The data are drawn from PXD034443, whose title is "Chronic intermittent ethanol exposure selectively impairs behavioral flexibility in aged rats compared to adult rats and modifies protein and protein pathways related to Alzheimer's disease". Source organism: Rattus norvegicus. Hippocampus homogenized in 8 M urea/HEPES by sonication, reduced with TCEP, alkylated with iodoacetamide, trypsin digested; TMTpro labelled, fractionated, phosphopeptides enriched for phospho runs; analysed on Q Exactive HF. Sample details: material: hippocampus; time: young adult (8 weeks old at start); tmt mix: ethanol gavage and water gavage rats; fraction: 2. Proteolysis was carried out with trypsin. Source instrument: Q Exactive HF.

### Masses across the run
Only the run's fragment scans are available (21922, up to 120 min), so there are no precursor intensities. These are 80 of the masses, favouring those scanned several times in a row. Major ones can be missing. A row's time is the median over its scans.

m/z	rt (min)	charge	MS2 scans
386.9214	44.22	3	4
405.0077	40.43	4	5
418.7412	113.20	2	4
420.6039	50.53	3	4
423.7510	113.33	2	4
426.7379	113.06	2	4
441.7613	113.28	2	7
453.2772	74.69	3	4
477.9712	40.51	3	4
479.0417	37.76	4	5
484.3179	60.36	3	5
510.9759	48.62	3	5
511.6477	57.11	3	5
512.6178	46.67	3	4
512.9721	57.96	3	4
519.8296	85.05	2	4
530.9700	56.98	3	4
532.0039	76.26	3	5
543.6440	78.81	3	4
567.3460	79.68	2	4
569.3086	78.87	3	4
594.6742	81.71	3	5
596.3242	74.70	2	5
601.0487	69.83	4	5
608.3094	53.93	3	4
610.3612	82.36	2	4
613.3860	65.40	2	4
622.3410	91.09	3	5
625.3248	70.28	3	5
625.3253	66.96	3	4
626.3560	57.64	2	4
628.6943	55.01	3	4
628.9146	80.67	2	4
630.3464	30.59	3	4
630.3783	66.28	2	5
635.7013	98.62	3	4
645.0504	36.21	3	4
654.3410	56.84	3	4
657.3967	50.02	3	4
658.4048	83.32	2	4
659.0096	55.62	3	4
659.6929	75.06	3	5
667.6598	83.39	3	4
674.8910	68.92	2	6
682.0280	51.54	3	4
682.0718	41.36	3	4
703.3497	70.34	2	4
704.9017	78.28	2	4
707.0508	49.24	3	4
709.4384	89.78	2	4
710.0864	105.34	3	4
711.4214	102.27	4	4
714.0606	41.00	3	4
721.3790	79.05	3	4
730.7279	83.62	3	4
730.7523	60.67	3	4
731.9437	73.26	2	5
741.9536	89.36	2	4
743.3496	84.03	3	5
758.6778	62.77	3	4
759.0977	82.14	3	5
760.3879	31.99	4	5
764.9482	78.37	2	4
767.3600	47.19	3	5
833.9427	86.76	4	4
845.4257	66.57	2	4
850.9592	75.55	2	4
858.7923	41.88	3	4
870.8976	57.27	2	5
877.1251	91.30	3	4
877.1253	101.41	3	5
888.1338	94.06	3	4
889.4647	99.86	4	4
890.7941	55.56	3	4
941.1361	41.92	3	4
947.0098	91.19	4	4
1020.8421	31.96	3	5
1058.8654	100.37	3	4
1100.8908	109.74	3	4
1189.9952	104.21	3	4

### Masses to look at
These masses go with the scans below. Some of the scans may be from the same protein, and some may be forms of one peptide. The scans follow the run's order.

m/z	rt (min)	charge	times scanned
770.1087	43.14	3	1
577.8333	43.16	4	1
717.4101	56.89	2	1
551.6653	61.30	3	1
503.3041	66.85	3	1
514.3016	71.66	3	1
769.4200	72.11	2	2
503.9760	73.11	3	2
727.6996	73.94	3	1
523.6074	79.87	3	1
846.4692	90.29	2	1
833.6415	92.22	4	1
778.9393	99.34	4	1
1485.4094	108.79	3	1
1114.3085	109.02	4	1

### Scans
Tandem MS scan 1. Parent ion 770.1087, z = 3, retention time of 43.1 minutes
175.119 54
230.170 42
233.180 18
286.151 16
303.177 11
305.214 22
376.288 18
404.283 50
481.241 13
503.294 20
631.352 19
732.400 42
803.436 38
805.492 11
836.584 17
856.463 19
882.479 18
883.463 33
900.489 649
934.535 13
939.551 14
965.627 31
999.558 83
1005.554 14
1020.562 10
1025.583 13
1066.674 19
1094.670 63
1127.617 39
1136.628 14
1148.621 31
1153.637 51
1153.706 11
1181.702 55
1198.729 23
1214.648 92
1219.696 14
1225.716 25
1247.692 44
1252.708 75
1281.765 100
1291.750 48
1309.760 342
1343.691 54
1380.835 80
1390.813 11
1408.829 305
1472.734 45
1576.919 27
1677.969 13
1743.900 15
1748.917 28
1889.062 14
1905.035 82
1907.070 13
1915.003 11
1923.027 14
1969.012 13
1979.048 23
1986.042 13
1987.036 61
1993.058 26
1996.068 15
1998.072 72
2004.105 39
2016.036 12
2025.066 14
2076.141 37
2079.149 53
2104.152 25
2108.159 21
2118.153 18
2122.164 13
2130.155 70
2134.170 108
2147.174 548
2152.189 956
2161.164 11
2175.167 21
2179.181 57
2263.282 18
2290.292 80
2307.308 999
First choice: [TMTpro]-VK[TMTpro]EESQVPATQTVQR (very high)
Protein: A-kinase anchor protein 12 (Akap12, Q5QD51)
Assigned peaks: y1 175.119; y2 303.177; y4 503.294; y5 631.352; y6 732.400; y7 803.436; y8 900.489; y9 999.558; y10 1127.617; y11 1214.648; y12 1343.691; y13 1472.734; y14 1905.035; b1 404.283; b2 836.584; b3 965.627; b4 1094.670; b5 1181.702; b6 1309.760; b7 1408.829; b9 1576.919; b10 1677.969; b12 1907.070; y2-17 286.151; y8-18 882.479; y8-17 883.463; b6-18 1291.750; b7-18 1390.813; b12-18 1889.062; a1 376.288; a4 1066.674; a5 1153.706; a6 1281.765; a7 1380.835; whole tag 305.214

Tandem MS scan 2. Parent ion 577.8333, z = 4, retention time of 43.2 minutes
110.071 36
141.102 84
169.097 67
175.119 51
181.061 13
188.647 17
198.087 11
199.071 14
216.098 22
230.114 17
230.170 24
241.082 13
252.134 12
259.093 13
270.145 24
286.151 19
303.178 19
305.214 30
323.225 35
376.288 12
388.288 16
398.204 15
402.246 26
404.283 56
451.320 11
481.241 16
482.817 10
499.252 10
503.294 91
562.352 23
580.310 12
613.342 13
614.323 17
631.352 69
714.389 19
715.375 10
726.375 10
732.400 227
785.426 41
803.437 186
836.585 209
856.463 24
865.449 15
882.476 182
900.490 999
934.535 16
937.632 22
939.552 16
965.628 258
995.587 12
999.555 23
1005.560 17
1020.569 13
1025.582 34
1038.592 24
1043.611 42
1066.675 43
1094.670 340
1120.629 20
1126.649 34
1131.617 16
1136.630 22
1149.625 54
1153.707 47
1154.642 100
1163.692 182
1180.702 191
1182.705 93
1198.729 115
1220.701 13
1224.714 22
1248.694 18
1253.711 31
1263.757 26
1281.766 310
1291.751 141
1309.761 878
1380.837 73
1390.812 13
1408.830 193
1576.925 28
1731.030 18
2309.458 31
The same neutral mass as scan 1, at another charge and at about the same time. The peaks in common include scan 1's y1, y2, y4, y5, y6, y7, y8 and y9.
First choice: [TMTpro]-VK[TMTpro]EESQVPATQTVQR (very high)
Protein: A-kinase anchor protein 12 (Akap12, Q5QD51)
Assigned peaks: y1 175.119; y2 303.178; y3 402.246; y4 503.294; y5 631.352; y6 732.400; y7 803.437; y8 900.490; y9 999.555; b1 404.283; b2 836.585; b3 965.628; b4 1094.670; b6 1309.761; b7 1408.830; b9 1576.925; y2-17 286.151; y5-18 613.342; y5-17 614.323; y6-18 714.389; y6-17 715.375; y7-18 785.426; y8-18 882.476; b5-18 1163.692; b6-18 1291.751; b7-18 1390.812; a1 376.288; a3 937.632; a4 1066.675; a6 1281.766; a7 1380.837; int. PA-28 141.102; int. PA 169.097; int. SQ-18 198.087; int. SQ 216.098; int. TQ 230.114; int. EE-18 241.082; int. PAT-18 252.134; int. EE 259.093; int. PAT 270.145; int. PATQ 398.204; int. PATQT 499.252; int. K[TMTpro]E 562.352; whole tag 305.214

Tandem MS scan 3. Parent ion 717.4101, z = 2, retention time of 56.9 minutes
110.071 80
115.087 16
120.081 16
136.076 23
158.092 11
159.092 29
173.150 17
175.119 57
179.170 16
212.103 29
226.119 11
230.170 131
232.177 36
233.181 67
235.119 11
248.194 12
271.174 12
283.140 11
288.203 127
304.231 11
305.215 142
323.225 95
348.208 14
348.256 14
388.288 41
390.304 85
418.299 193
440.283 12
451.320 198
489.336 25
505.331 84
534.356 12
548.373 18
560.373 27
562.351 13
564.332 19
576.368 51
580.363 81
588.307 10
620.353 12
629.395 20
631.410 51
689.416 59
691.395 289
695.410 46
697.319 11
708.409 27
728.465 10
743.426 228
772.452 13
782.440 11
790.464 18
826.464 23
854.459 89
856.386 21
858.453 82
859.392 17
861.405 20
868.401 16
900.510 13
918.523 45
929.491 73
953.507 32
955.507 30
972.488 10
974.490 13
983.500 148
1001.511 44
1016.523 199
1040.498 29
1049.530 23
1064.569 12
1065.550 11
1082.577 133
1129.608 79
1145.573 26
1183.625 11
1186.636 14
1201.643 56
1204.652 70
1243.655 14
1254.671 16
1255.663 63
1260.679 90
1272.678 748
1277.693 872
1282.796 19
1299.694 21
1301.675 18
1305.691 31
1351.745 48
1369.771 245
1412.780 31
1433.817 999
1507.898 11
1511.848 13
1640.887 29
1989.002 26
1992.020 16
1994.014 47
First choice: [TMTpro]-LSADYEK[TMTpro] (very high)
Protein: A-kinase anchor protein 12 (Akap12, Q5QD51)
Assigned peaks: y1 451.320; y2 580.363; y3 743.426; y4 858.453; y5 929.491; y6 1016.523; b1 418.299; b2 505.331; b3 576.368; b4 691.395; b5 854.459; b6 983.500; y2-18 562.351; a1 390.304; a3 548.373; a5 826.464; a6 955.507; parent-18^2 708.409; parent 1433.817; immonium Y 136.076; whole tag 305.215
Probable co-eluting peptide: [TMTpro]-LAAETQPAPNASPM[Oxidation]K[TMTpro] (3+), giving b2 489.336; b3 560.373; b4 689.416; y3 695.410; y4 782.440; b5 790.464; b6 918.523; y7 1064.569

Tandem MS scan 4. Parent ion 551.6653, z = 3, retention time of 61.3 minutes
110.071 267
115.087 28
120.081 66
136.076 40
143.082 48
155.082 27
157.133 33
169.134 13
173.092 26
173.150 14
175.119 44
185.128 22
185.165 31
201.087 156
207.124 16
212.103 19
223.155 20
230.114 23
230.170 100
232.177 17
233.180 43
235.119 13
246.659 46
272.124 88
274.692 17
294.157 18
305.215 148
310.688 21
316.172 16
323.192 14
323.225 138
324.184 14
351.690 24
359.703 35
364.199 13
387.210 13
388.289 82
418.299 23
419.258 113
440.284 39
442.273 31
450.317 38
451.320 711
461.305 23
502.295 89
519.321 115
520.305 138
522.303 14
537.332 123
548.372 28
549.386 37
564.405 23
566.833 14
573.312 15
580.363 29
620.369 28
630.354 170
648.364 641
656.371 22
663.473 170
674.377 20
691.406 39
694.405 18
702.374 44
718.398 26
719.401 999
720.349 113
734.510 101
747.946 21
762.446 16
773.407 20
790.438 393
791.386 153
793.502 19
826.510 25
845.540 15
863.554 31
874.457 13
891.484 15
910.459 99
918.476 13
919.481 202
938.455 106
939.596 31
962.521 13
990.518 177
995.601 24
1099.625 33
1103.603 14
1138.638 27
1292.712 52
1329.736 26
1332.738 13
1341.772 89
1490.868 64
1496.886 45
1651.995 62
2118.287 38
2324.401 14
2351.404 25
First choice: [TMTpro]-NTQAAEALVK[TMTpro] (very high)
Protein: Dystonin (Dst, A0A8I5ZQD4)
Assigned peaks: y1 451.320; y3 663.473; y4 734.510; y5 863.554; b1 419.258; b2 520.305; b3 648.364; b4 719.401; b5 790.438; b6 919.481; b7 990.518; b8 1103.603; y5-18 845.540; b2-18 502.295; b3-18 630.354; b4-17 702.374; b5-17 773.407; a3 620.369; a4 691.406; a5 762.446; a6 891.484; a7 962.521; int. AA-28 115.087; int. AA 143.082; int. AL-28 157.133; int. AE-28 173.092; int. AL 185.128; int. AE 201.087; int. TQ-18 212.103; int. TQ 230.114; int. AAE 272.124; whole tag 305.215

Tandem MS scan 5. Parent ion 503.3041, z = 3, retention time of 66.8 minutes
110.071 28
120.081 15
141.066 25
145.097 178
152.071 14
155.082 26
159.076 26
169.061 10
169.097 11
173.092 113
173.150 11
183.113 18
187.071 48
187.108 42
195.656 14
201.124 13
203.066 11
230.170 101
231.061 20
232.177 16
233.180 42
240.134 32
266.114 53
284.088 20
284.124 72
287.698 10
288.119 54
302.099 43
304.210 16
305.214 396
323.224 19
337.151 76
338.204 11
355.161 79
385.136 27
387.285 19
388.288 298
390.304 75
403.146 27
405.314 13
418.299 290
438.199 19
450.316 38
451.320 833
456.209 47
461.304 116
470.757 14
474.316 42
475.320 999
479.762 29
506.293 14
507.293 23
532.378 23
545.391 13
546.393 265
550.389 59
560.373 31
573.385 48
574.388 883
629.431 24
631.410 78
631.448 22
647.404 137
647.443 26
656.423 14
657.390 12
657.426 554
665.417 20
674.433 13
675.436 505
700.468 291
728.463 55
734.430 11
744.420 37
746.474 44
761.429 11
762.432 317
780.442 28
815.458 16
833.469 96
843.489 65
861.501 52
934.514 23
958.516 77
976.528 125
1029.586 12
First choice: [TMTpro]-LGVTADD[Dehydrated]VK[TMTpro] (moderate); or [TMTpro]-LGVTAD[Dehydrated]DVK[TMTpro] (very low)
The peaks do not settle the modification site.
Protein: Malate dehydrogenase, cytoplasmic (Mdh1, O88989)
Assigned peaks, taking the likeliest candidate: y1 451.320; y2 550.389; y3 647.404; y4 762.432; y5 833.469; y6 934.514; b1 418.299; b2 475.320; b3 574.388; b4 675.436; b5 746.474; b6 861.501; b7 958.516; y2-18 532.378; y4-18 744.420; y5-18 815.458; b4-18 657.426; b5-18 728.463; b6-18 843.489; a1 390.304; a3 546.393; a4 647.443; int. TA-28 145.097; int. TA-18 155.082; int. AD-28 159.076; int. TA 173.092; int. VT-18 183.113; int. AD 187.071; int. VT 201.124; int. ADD[Dehydrated] 284.088; int. TAD 288.119; int. TADD[Dehydrated] 385.136; whole tag 305.214

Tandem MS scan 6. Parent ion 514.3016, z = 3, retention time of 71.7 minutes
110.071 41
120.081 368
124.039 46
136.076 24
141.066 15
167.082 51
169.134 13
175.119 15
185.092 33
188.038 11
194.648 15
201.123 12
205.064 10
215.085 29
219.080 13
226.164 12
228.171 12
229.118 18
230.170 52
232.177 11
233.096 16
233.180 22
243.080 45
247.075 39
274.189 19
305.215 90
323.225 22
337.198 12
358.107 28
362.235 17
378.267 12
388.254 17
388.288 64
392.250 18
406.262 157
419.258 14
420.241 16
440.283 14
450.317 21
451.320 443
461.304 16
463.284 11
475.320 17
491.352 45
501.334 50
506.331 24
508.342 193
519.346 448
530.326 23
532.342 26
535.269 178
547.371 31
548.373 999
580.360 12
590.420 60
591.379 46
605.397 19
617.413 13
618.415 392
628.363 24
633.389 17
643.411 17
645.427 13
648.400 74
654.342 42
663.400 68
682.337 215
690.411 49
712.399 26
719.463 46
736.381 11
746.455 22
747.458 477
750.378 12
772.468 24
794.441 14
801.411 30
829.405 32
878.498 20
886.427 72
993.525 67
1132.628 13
First choice: [TMTpro]-TLVEMDPK[TMTpro] (very high)
Protein: Kelch domain containing 4 (Klhdc4, D3ZU48)
Assigned peaks: y1 451.320; y1^2 226.164; y2 548.373; y3 663.400; y4 794.441; b1 406.262; b2 519.346; b3 618.415; b4 747.458; b5 878.498; b6 993.525; b2-18 501.334; a1 378.267; a2 491.352; a3 590.420; a4 719.463; int. VE-28 201.123; int. MD-28 219.080; int. VE 229.118; int. MD 247.075; whole tag 305.215

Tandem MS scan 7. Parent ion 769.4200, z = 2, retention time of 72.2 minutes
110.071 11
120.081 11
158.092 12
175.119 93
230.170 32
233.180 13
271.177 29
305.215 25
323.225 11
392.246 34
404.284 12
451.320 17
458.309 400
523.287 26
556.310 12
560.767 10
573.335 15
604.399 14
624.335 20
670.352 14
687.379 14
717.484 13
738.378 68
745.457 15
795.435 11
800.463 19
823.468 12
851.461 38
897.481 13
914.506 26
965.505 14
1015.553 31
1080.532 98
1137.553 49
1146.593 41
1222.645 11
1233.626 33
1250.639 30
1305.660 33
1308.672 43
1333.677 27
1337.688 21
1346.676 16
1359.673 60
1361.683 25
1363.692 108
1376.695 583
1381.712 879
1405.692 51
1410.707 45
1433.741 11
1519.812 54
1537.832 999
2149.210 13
First choice: [TMTpro]-SMTNINDGLLR (very high)
Protein: Inter-alpha-trypsin inhibitor heavy chain H3 (Itih3, Q63416)
Assigned peaks: y1 175.119; y4 458.309; y5 573.335; y6 687.379; y7 800.463; y8 914.506; y9 1015.553; y10 1146.593; b1 392.246; b2 523.287; b3 624.335; b4 738.378; b5 851.461; b6 965.505; b7 1080.532; b8 1137.553; b9 1250.639; y1-17 158.092; y2-17 271.177; y5-17 556.310; y6-17 670.352; y8-17 897.481; a5 823.468; a9 1222.645; parent 1537.832; whole tag 305.215

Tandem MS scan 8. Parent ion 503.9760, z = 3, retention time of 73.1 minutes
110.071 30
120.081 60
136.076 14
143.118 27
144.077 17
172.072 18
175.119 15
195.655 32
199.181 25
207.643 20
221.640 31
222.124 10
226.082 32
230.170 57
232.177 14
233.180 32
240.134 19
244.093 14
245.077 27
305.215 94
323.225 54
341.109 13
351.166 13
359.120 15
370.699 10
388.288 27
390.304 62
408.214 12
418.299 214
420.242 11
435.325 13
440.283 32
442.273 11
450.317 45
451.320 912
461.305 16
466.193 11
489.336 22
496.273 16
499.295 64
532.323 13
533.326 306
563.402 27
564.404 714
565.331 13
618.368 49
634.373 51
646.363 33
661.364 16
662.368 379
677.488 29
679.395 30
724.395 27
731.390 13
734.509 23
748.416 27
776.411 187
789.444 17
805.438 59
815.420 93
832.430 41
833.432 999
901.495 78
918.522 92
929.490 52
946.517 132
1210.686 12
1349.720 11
First choice: [TMTpro]-IDENGLIK[TMTpro] (very high)
Protein: Syntaxin binding protein 3 (Stxbp3, Q99PV2)
Assigned peaks: y1 451.320; y2 564.404; y3 677.488; y4 734.509; b1 418.299; b2 533.326; b3 662.368; b4 776.411; b5 833.432; b6 946.517; b5-18 815.420; b6-17 929.490; a1 390.304; a3 634.373; a4 748.416; a5 805.438; a6 918.522; int. NG-28 144.077; int. NG 172.072; int. EN-18 226.082; int. EN 244.093; int. DE 245.077; int. DEN-18 341.109; int. DEN 359.120; whole tag 305.215

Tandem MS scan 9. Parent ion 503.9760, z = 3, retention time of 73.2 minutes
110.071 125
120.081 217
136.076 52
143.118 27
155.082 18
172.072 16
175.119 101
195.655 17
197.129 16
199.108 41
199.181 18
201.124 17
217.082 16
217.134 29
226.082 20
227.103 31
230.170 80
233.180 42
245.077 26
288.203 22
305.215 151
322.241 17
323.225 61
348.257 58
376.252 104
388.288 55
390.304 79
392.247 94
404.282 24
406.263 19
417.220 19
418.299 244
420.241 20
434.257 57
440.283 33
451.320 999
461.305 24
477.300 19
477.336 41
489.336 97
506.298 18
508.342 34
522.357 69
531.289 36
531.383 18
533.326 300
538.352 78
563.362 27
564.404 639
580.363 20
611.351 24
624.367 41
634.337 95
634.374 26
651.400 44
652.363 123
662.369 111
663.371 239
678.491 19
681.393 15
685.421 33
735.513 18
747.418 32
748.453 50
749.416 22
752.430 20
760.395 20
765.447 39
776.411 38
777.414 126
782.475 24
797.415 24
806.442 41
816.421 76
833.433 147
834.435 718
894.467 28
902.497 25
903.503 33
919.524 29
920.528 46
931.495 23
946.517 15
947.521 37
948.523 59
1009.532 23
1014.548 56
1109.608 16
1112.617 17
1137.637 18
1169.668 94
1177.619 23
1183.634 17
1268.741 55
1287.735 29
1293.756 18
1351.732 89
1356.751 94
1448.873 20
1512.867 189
The same precursor as scan 8 and at about the same time. Shared peaks include that scan's b1, b2, b3, b4, b5, b6, y1 and y2.
First choice: [TMTpro]-IDENGLIK[TMTpro] (very high)
Protein: Syntaxin binding protein 3 (Stxbp3, Q99PV2)
Assigned peaks: y1 451.320; y2 564.404; b1 418.299; b2 533.326; b3 662.369; b4 776.411; b5 833.433; b6 946.517; a1 390.304; a3 634.374; whole tag 305.215

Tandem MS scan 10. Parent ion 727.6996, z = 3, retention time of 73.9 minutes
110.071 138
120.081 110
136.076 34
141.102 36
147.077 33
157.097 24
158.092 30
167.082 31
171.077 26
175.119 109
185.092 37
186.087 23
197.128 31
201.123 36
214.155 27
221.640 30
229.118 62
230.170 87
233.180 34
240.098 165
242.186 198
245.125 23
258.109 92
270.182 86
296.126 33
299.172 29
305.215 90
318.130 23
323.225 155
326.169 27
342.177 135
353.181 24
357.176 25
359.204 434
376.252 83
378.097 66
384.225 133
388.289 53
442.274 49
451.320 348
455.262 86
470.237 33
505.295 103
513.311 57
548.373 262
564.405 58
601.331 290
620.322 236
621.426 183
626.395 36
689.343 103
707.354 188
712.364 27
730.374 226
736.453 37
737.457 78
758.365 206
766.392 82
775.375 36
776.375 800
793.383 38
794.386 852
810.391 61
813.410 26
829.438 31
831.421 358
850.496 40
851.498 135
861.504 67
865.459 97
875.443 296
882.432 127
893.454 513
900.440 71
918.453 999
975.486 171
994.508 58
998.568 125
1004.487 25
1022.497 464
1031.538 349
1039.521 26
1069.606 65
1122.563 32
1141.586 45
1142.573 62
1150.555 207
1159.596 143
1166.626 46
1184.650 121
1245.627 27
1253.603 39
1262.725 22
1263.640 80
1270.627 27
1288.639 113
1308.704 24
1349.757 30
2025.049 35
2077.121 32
First choice: [TMTpro]-AEDSSVEQLSTEIEPSR (very high)
Protein: A-kinase anchor protein 12 (Akap12, Q5QD51)
Assigned peaks: y1 175.119; y3 359.204; y5 601.331; y6 730.374; y7 831.421; y8 918.453; y9 1031.538; y10 1159.596; y11 1288.639; b1 376.252; b2 505.295; b3 620.322; b4 707.354; b5 794.386; b6 893.454; b7 1022.497; b8 1150.555; b9 1263.640; y1-17 158.092; y2-17 245.125; y3-17 342.177; y4-18 470.237; y6-18 712.364; y6-17^2 357.176; y7-18 813.410; y8-18 900.440; y10-18 1141.586; y10-17 1142.573; y11-18 1270.627; b4-18 689.343; b5-18 776.375; b6-18 875.443; b7-18 1004.487; b9-18 1245.627; a5 766.392; a6 865.459; a7 994.508; a8 1122.563; int. PS-28 157.097; int. PS-18 167.082; int. PS 185.092; int. LS 201.123; int. VE 229.118; int. EQ-18 240.098; int. EQ 258.109; int. STE 318.130; whole tag 305.215

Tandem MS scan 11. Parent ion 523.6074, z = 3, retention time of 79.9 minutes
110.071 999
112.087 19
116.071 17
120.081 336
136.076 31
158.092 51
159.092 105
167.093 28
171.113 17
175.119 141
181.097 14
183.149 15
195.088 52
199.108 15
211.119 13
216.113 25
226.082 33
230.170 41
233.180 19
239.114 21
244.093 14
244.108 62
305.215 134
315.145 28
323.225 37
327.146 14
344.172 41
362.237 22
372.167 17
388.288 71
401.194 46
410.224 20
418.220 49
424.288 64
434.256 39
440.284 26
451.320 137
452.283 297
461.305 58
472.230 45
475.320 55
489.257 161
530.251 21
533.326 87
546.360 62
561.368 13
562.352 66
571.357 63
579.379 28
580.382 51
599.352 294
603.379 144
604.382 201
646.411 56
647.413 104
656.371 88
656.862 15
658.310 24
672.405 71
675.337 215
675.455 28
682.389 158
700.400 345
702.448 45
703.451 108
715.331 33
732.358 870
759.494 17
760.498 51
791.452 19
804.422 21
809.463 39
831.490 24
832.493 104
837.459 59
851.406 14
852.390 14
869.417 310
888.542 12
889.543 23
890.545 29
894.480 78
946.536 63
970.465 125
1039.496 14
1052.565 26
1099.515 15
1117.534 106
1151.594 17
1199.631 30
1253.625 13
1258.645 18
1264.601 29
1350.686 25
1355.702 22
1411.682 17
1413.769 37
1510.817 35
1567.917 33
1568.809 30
First choice: [TMTpro]-FFTHGWAGWR (very high)
Protein: A-kinase anchor protein 12 (Akap12, Q5QD51)
Assigned peaks: y1 175.119; y3 418.220; y4 489.257; y5 675.337; y6 732.358; y7 869.417; y8 970.465; y9 1117.534; b1 452.283; b2 599.352; b3 700.400; b4 837.459; b5 894.480; b7 1151.594; y1-17 158.092; y2-17 344.172; y3-17 401.194; y4-17 472.230; y5-17 658.310; y6-17 715.331; y7-17 852.390; y9-18 1099.515; b3-18 682.389; b4-18^2 410.224; a1 424.288; a2 571.357; a3 672.405; a4 809.463; parent 1568.809; int. HG-28 167.093; int. HG 195.088; int. TH-28 211.119; int. GW-28 216.113; int. TH 239.114; int. GW 244.108; int. GWA 315.145; int. GWAG 372.167; immonium H 110.071; immonium R-17 112.087; immonium F 120.081; immonium W 159.092; whole tag 305.215

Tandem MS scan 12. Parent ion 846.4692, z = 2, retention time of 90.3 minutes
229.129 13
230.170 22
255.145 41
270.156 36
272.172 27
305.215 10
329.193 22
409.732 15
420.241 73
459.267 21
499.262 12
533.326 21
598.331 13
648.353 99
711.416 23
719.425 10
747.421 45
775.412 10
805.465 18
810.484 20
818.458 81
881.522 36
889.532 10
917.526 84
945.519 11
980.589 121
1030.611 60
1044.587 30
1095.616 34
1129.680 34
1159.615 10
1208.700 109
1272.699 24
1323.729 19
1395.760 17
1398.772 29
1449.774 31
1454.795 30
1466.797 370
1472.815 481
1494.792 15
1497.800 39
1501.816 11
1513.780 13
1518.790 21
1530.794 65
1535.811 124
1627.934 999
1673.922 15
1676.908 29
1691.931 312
First choice: [TMTpro]-DLDVAVLVGSM[Oxidation]PR (very high)
Protein: Malate dehydrogenase, cytoplasmic (Mdh1, O88989)
Assigned peaks: y2 272.172; y7 775.412; y9 945.519; y10 1044.587; y11 1159.615; y12 1272.699; b1 420.241; b2 533.326; b3 648.353; b4 747.421; b5 818.458; b6 917.526; b7 1030.611; b8 1129.680; y2-17 255.145; y5-64 499.262; y6-64 598.331; y7-64 711.416; y8-64 810.484; y9-64 881.522; y10-64 980.589; y11-64 1095.616; y12-64 1208.700; a4 719.425; a6 889.532; parent 1691.931; whole tag 305.215

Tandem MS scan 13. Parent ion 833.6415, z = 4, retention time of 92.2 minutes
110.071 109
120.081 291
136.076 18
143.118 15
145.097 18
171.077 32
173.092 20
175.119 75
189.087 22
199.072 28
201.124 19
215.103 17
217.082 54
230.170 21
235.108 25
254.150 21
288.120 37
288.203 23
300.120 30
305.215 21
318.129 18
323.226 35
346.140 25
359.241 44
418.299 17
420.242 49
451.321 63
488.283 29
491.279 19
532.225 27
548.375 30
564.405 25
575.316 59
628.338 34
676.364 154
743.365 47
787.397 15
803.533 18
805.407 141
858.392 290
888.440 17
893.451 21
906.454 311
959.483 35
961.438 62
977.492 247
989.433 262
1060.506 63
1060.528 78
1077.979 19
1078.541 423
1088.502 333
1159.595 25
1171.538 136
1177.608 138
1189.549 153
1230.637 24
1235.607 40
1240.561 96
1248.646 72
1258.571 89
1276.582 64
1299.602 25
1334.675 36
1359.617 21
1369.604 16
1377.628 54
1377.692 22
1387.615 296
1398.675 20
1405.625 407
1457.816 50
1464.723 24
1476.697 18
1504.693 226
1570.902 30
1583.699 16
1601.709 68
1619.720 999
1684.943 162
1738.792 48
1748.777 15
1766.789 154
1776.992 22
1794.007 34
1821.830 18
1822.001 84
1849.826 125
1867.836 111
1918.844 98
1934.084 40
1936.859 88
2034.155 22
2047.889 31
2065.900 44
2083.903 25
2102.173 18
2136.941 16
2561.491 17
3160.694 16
First choice: [TMTpro]-DAHDDMVTSEVDFTSEAVTATETSEALR (very high)
Protein: A-kinase anchor protein 12 (Akap12, Q5QD51)
Assigned peaks: y1 175.119; y2 288.203; y3 359.241; y4 488.283; y5 575.316; y6 676.364; y7 805.407; y8 906.454; y9 977.492; y10 1078.541; y11 1177.608; y12 1248.646; y13 1377.692; y14 1464.723; b1 420.242; b2 491.279; b3 628.338; b4 743.365; b5 858.392; b6 989.433; b7 1088.502; b8 1189.549; b9 1276.582; b10 1405.625; b11 1504.693; b12 1619.720; b13 1766.789; b14 1867.836; b16 2083.903; b17^2 1077.979; y7-18 787.397; y8-18 888.440; y9-18 959.483; y10-18 1060.528; y11-18 1159.595; y12-18 1230.637; b8-18 1171.538; b9-18 1258.571; b10-18 1387.615; b12-18 1601.709; b13-18 1748.777; b14-18 1849.826; b15-18 1936.859; b16-18 2065.900; b17-18 2136.941; a6 961.438; a7 1060.506; a10 1377.628; a11 1476.697; a13 1738.792; int. TA-28 145.097; int. TS-18 171.077; int. TA 173.092; int. TS 189.087; int. SE-18 199.072; int. VT 201.124; int. VD 215.103; int. SE 217.082; int. SEA 288.120; int. TSE-18 300.120; int. TSE 318.129; immonium H 110.071; immonium F 120.081; whole tag 305.215

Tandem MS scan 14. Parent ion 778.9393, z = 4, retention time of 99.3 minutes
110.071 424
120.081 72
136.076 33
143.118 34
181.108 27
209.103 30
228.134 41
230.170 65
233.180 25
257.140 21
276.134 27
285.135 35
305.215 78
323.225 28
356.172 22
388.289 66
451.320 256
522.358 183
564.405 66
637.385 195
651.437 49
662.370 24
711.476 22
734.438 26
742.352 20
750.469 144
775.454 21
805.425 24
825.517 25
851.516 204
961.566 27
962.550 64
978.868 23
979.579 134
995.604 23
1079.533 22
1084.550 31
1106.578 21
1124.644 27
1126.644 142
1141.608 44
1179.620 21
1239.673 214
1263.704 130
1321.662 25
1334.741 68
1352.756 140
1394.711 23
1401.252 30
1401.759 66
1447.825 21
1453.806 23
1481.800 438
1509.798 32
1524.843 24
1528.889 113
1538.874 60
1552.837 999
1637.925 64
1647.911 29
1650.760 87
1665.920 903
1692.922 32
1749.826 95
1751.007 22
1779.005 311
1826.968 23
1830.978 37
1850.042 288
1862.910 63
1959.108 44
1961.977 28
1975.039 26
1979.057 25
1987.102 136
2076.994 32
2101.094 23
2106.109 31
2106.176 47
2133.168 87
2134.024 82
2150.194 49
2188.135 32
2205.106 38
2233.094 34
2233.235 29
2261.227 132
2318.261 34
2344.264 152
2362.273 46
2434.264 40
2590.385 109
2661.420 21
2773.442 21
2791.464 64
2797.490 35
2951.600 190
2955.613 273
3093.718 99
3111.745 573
First choice: [TMTpro]-K[TMTpro]EEEDLEALIAHFQTLDAK[TMTpro] (very high)
Protein: Kelch domain containing 4 (Klhdc4, D3ZU48)
Assigned peaks: y1 451.320; y2 522.358; y3 637.385; y4 750.469; y5 851.516; y6 979.579; y7 1126.644; y8 1263.704; y9 1334.741; y10 1447.825; b3 995.604; b4 1124.644; b5 1239.673; b6 1352.756; b7 1481.800; b8 1552.837; b9 1665.920; b10 1779.005; b11 1850.042; b12 1987.102; y6-18 961.566; y6-17 962.550; y18-18^2 1179.620; b9-18 1647.911; a7 1453.806; a8 1524.843; a9 1637.925; a10 1751.007; a12 1959.108; int. AH-28 181.108; int. AH 209.103; int. HF-28 257.140; int. FQ 276.134; int. HF 285.135; int. AHF 356.172; immonium H 110.071; immonium F 120.081; whole tag 305.215

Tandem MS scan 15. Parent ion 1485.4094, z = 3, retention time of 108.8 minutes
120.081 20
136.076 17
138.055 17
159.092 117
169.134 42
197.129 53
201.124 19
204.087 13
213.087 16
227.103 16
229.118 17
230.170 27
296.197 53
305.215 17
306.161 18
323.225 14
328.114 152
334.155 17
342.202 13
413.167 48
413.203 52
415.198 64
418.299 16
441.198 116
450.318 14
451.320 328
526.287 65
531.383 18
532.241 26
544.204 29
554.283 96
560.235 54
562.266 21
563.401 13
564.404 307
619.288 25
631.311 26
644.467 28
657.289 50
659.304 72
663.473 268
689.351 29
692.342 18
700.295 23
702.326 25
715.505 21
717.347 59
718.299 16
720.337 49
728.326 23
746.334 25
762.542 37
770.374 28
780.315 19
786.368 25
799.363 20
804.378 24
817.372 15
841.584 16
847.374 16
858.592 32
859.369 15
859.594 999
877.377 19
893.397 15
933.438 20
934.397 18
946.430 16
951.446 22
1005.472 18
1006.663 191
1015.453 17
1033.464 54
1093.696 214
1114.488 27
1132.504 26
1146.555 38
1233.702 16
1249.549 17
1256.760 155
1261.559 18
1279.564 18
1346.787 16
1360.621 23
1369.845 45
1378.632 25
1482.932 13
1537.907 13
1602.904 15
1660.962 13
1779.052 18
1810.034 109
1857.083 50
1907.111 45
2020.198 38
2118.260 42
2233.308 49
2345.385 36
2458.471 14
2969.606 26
First choice: DIWFGTPEGEFVSMGVISDGNSYGVPDDLLYSFPVVIK[TMTpro] (very high)
Protein: Malate dehydrogenase, cytoplasmic (Mdh1, O88989)
Assigned peaks: y1 451.320; y2 564.404; y3 663.473; y4 762.542; y5 859.594; y6 1006.663; y7 1093.696; y8 1256.760; y9 1369.845; y10 1482.932; y13 1810.034; b2 229.118; b3 415.198; b4 562.266; b5 619.288; b6 720.337; b8 946.430; b10 1132.504; b11 1279.564; b12 1378.632; b6-18 702.326; b10-18 1114.488; b11-18 1261.559; b12-18 1360.621; a2 201.124; a6 692.342; int. VP-28 169.134; int. VP 197.129; int. PD 213.087; int. PE 227.103; int. PVV 296.197; int. WF-28 306.161; int. PDD 328.114; int. WF 334.155; int. DLL 342.202; int. PEGE 413.167; int. PDDL 441.198; int. PDDLL 554.283; int. PEGEF 560.235; int. PEGEFV 659.304; int. PDDLLY 717.347; immonium F 120.081; immonium Y 136.076; immonium W 159.092; whole tag 305.215

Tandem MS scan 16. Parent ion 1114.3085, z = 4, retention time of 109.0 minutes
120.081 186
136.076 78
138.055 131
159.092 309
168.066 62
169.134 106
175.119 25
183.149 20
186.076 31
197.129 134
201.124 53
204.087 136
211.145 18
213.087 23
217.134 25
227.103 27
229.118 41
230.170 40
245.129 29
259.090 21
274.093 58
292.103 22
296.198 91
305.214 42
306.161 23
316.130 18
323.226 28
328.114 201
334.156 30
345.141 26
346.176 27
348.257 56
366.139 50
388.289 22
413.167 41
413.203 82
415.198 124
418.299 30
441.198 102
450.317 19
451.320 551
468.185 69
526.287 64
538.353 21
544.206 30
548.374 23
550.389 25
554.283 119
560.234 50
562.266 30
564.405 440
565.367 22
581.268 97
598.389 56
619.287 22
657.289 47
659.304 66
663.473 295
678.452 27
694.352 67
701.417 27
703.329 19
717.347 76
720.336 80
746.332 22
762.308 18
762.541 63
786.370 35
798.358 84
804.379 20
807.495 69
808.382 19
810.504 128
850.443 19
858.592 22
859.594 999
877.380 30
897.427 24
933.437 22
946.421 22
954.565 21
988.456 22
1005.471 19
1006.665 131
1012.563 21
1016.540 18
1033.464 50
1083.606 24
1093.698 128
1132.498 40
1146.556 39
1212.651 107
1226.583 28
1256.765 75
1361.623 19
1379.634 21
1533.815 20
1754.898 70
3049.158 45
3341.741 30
The same neutral mass as scan 15, at another charge and at about the same time. The peaks in common include scan 15's y1, y2, y3, y4, y5, y6, y7 and y8.
First choice: DIWFGTPEGEFVSMGVISDGNSYGVPDDLLYSFPVVIK[TMTpro] (high)
Protein: Malate dehydrogenase, cytoplasmic (Mdh1, O88989)
Assigned peaks: y1 451.320; y2 564.405; y3 663.473; y4 762.541; y5 859.594; y6 1006.665; y7 1093.698; y8 1256.765; y30^2 1754.898; b2 229.118; b3 415.198; b4 562.266; b5 619.287; b6 720.336; b10 1132.498; a2 201.124; int. VP-28 169.134; int. VP 197.129; int. PD 213.087; int. FP-28 217.134; int. PE 227.103; int. FP 245.129; int. PVV 296.198; int. WF-28 306.161; int. PDD 328.114; int. WF 334.156; int. PEGE 413.167; int. PDDL 441.198; int. PDDLL 554.283; int. PEGEF 560.234; int. PEGEFV 659.304; int. PDDLLY 717.347; immonium F 120.081; immonium Y 136.076; immonium W 159.092; whole tag 305.214

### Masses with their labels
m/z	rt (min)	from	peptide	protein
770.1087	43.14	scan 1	[TMTpro]-VK[TMTpro]EESQVPATQTVQR	Akap12
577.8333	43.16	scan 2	[TMTpro]-VK[TMTpro]EESQVPATQTVQR	Akap12
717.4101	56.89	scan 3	[TMTpro]-LSADYEK[TMTpro]	Akap12
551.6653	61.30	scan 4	[TMTpro]-NTQAAEALVK[TMTpro]	Dst
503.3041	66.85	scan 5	[TMTpro]-LGVTADD[Dehydrated]VK[TMTpro] (site uncertain)	Mdh1
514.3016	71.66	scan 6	[TMTpro]-TLVEMDPK[TMTpro]	Klhdc4
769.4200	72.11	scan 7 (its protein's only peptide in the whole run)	[TMTpro]-SMTNINDGLLR	Itih3 (rests on one peptide)
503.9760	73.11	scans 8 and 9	[TMTpro]-IDENGLIK[TMTpro]	Stxbp3
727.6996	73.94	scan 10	[TMTpro]-AEDSSVEQLSTEIEPSR	Akap12
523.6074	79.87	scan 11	[TMTpro]-FFTHGWAGWR	Akap12
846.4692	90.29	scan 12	[TMTpro]-DLDVAVLVGSM[Oxidation]PR	Mdh1
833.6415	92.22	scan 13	[TMTpro]-DAHDDMVTSEVDFTSEAVTATETSEALR	Akap12
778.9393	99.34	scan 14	[TMTpro]-K[TMTpro]EEEDLEALIAHFQTLDAK[TMTpro]	Klhdc4
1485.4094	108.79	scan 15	DIWFGTPEGEFVSMGVISDGNSYGVPDDLLYSFPVVIK[TMTpro]	Mdh1
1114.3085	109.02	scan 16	DIWFGTPEGEFVSMGVISDGNSYGVPDDLLYSFPVVIK[TMTpro]	Mdh1

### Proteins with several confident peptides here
- Scans 1, 2, 3, 10, 11 and 13: 5 peptides of A-kinase anchor protein 12 (Akap12, Q5QD51). These scans cover residues 287-296, 349-355, 767-783, 938-965 and 1029-1043 of its 1687 residues.
- Scans 5, 12, 15 and 16: 3 peptides of Malate dehydrogenase, cytoplasmic (Mdh1, O88989). These scans cover residues 80-92, 171-179 and 256-293 of its 334 residues.
- Scans 6 and 14: 2 peptides of Kelch domain containing 4 (Klhdc4, D3ZU48). These scans cover residues 120-138 and 565-572 of its 678 residues.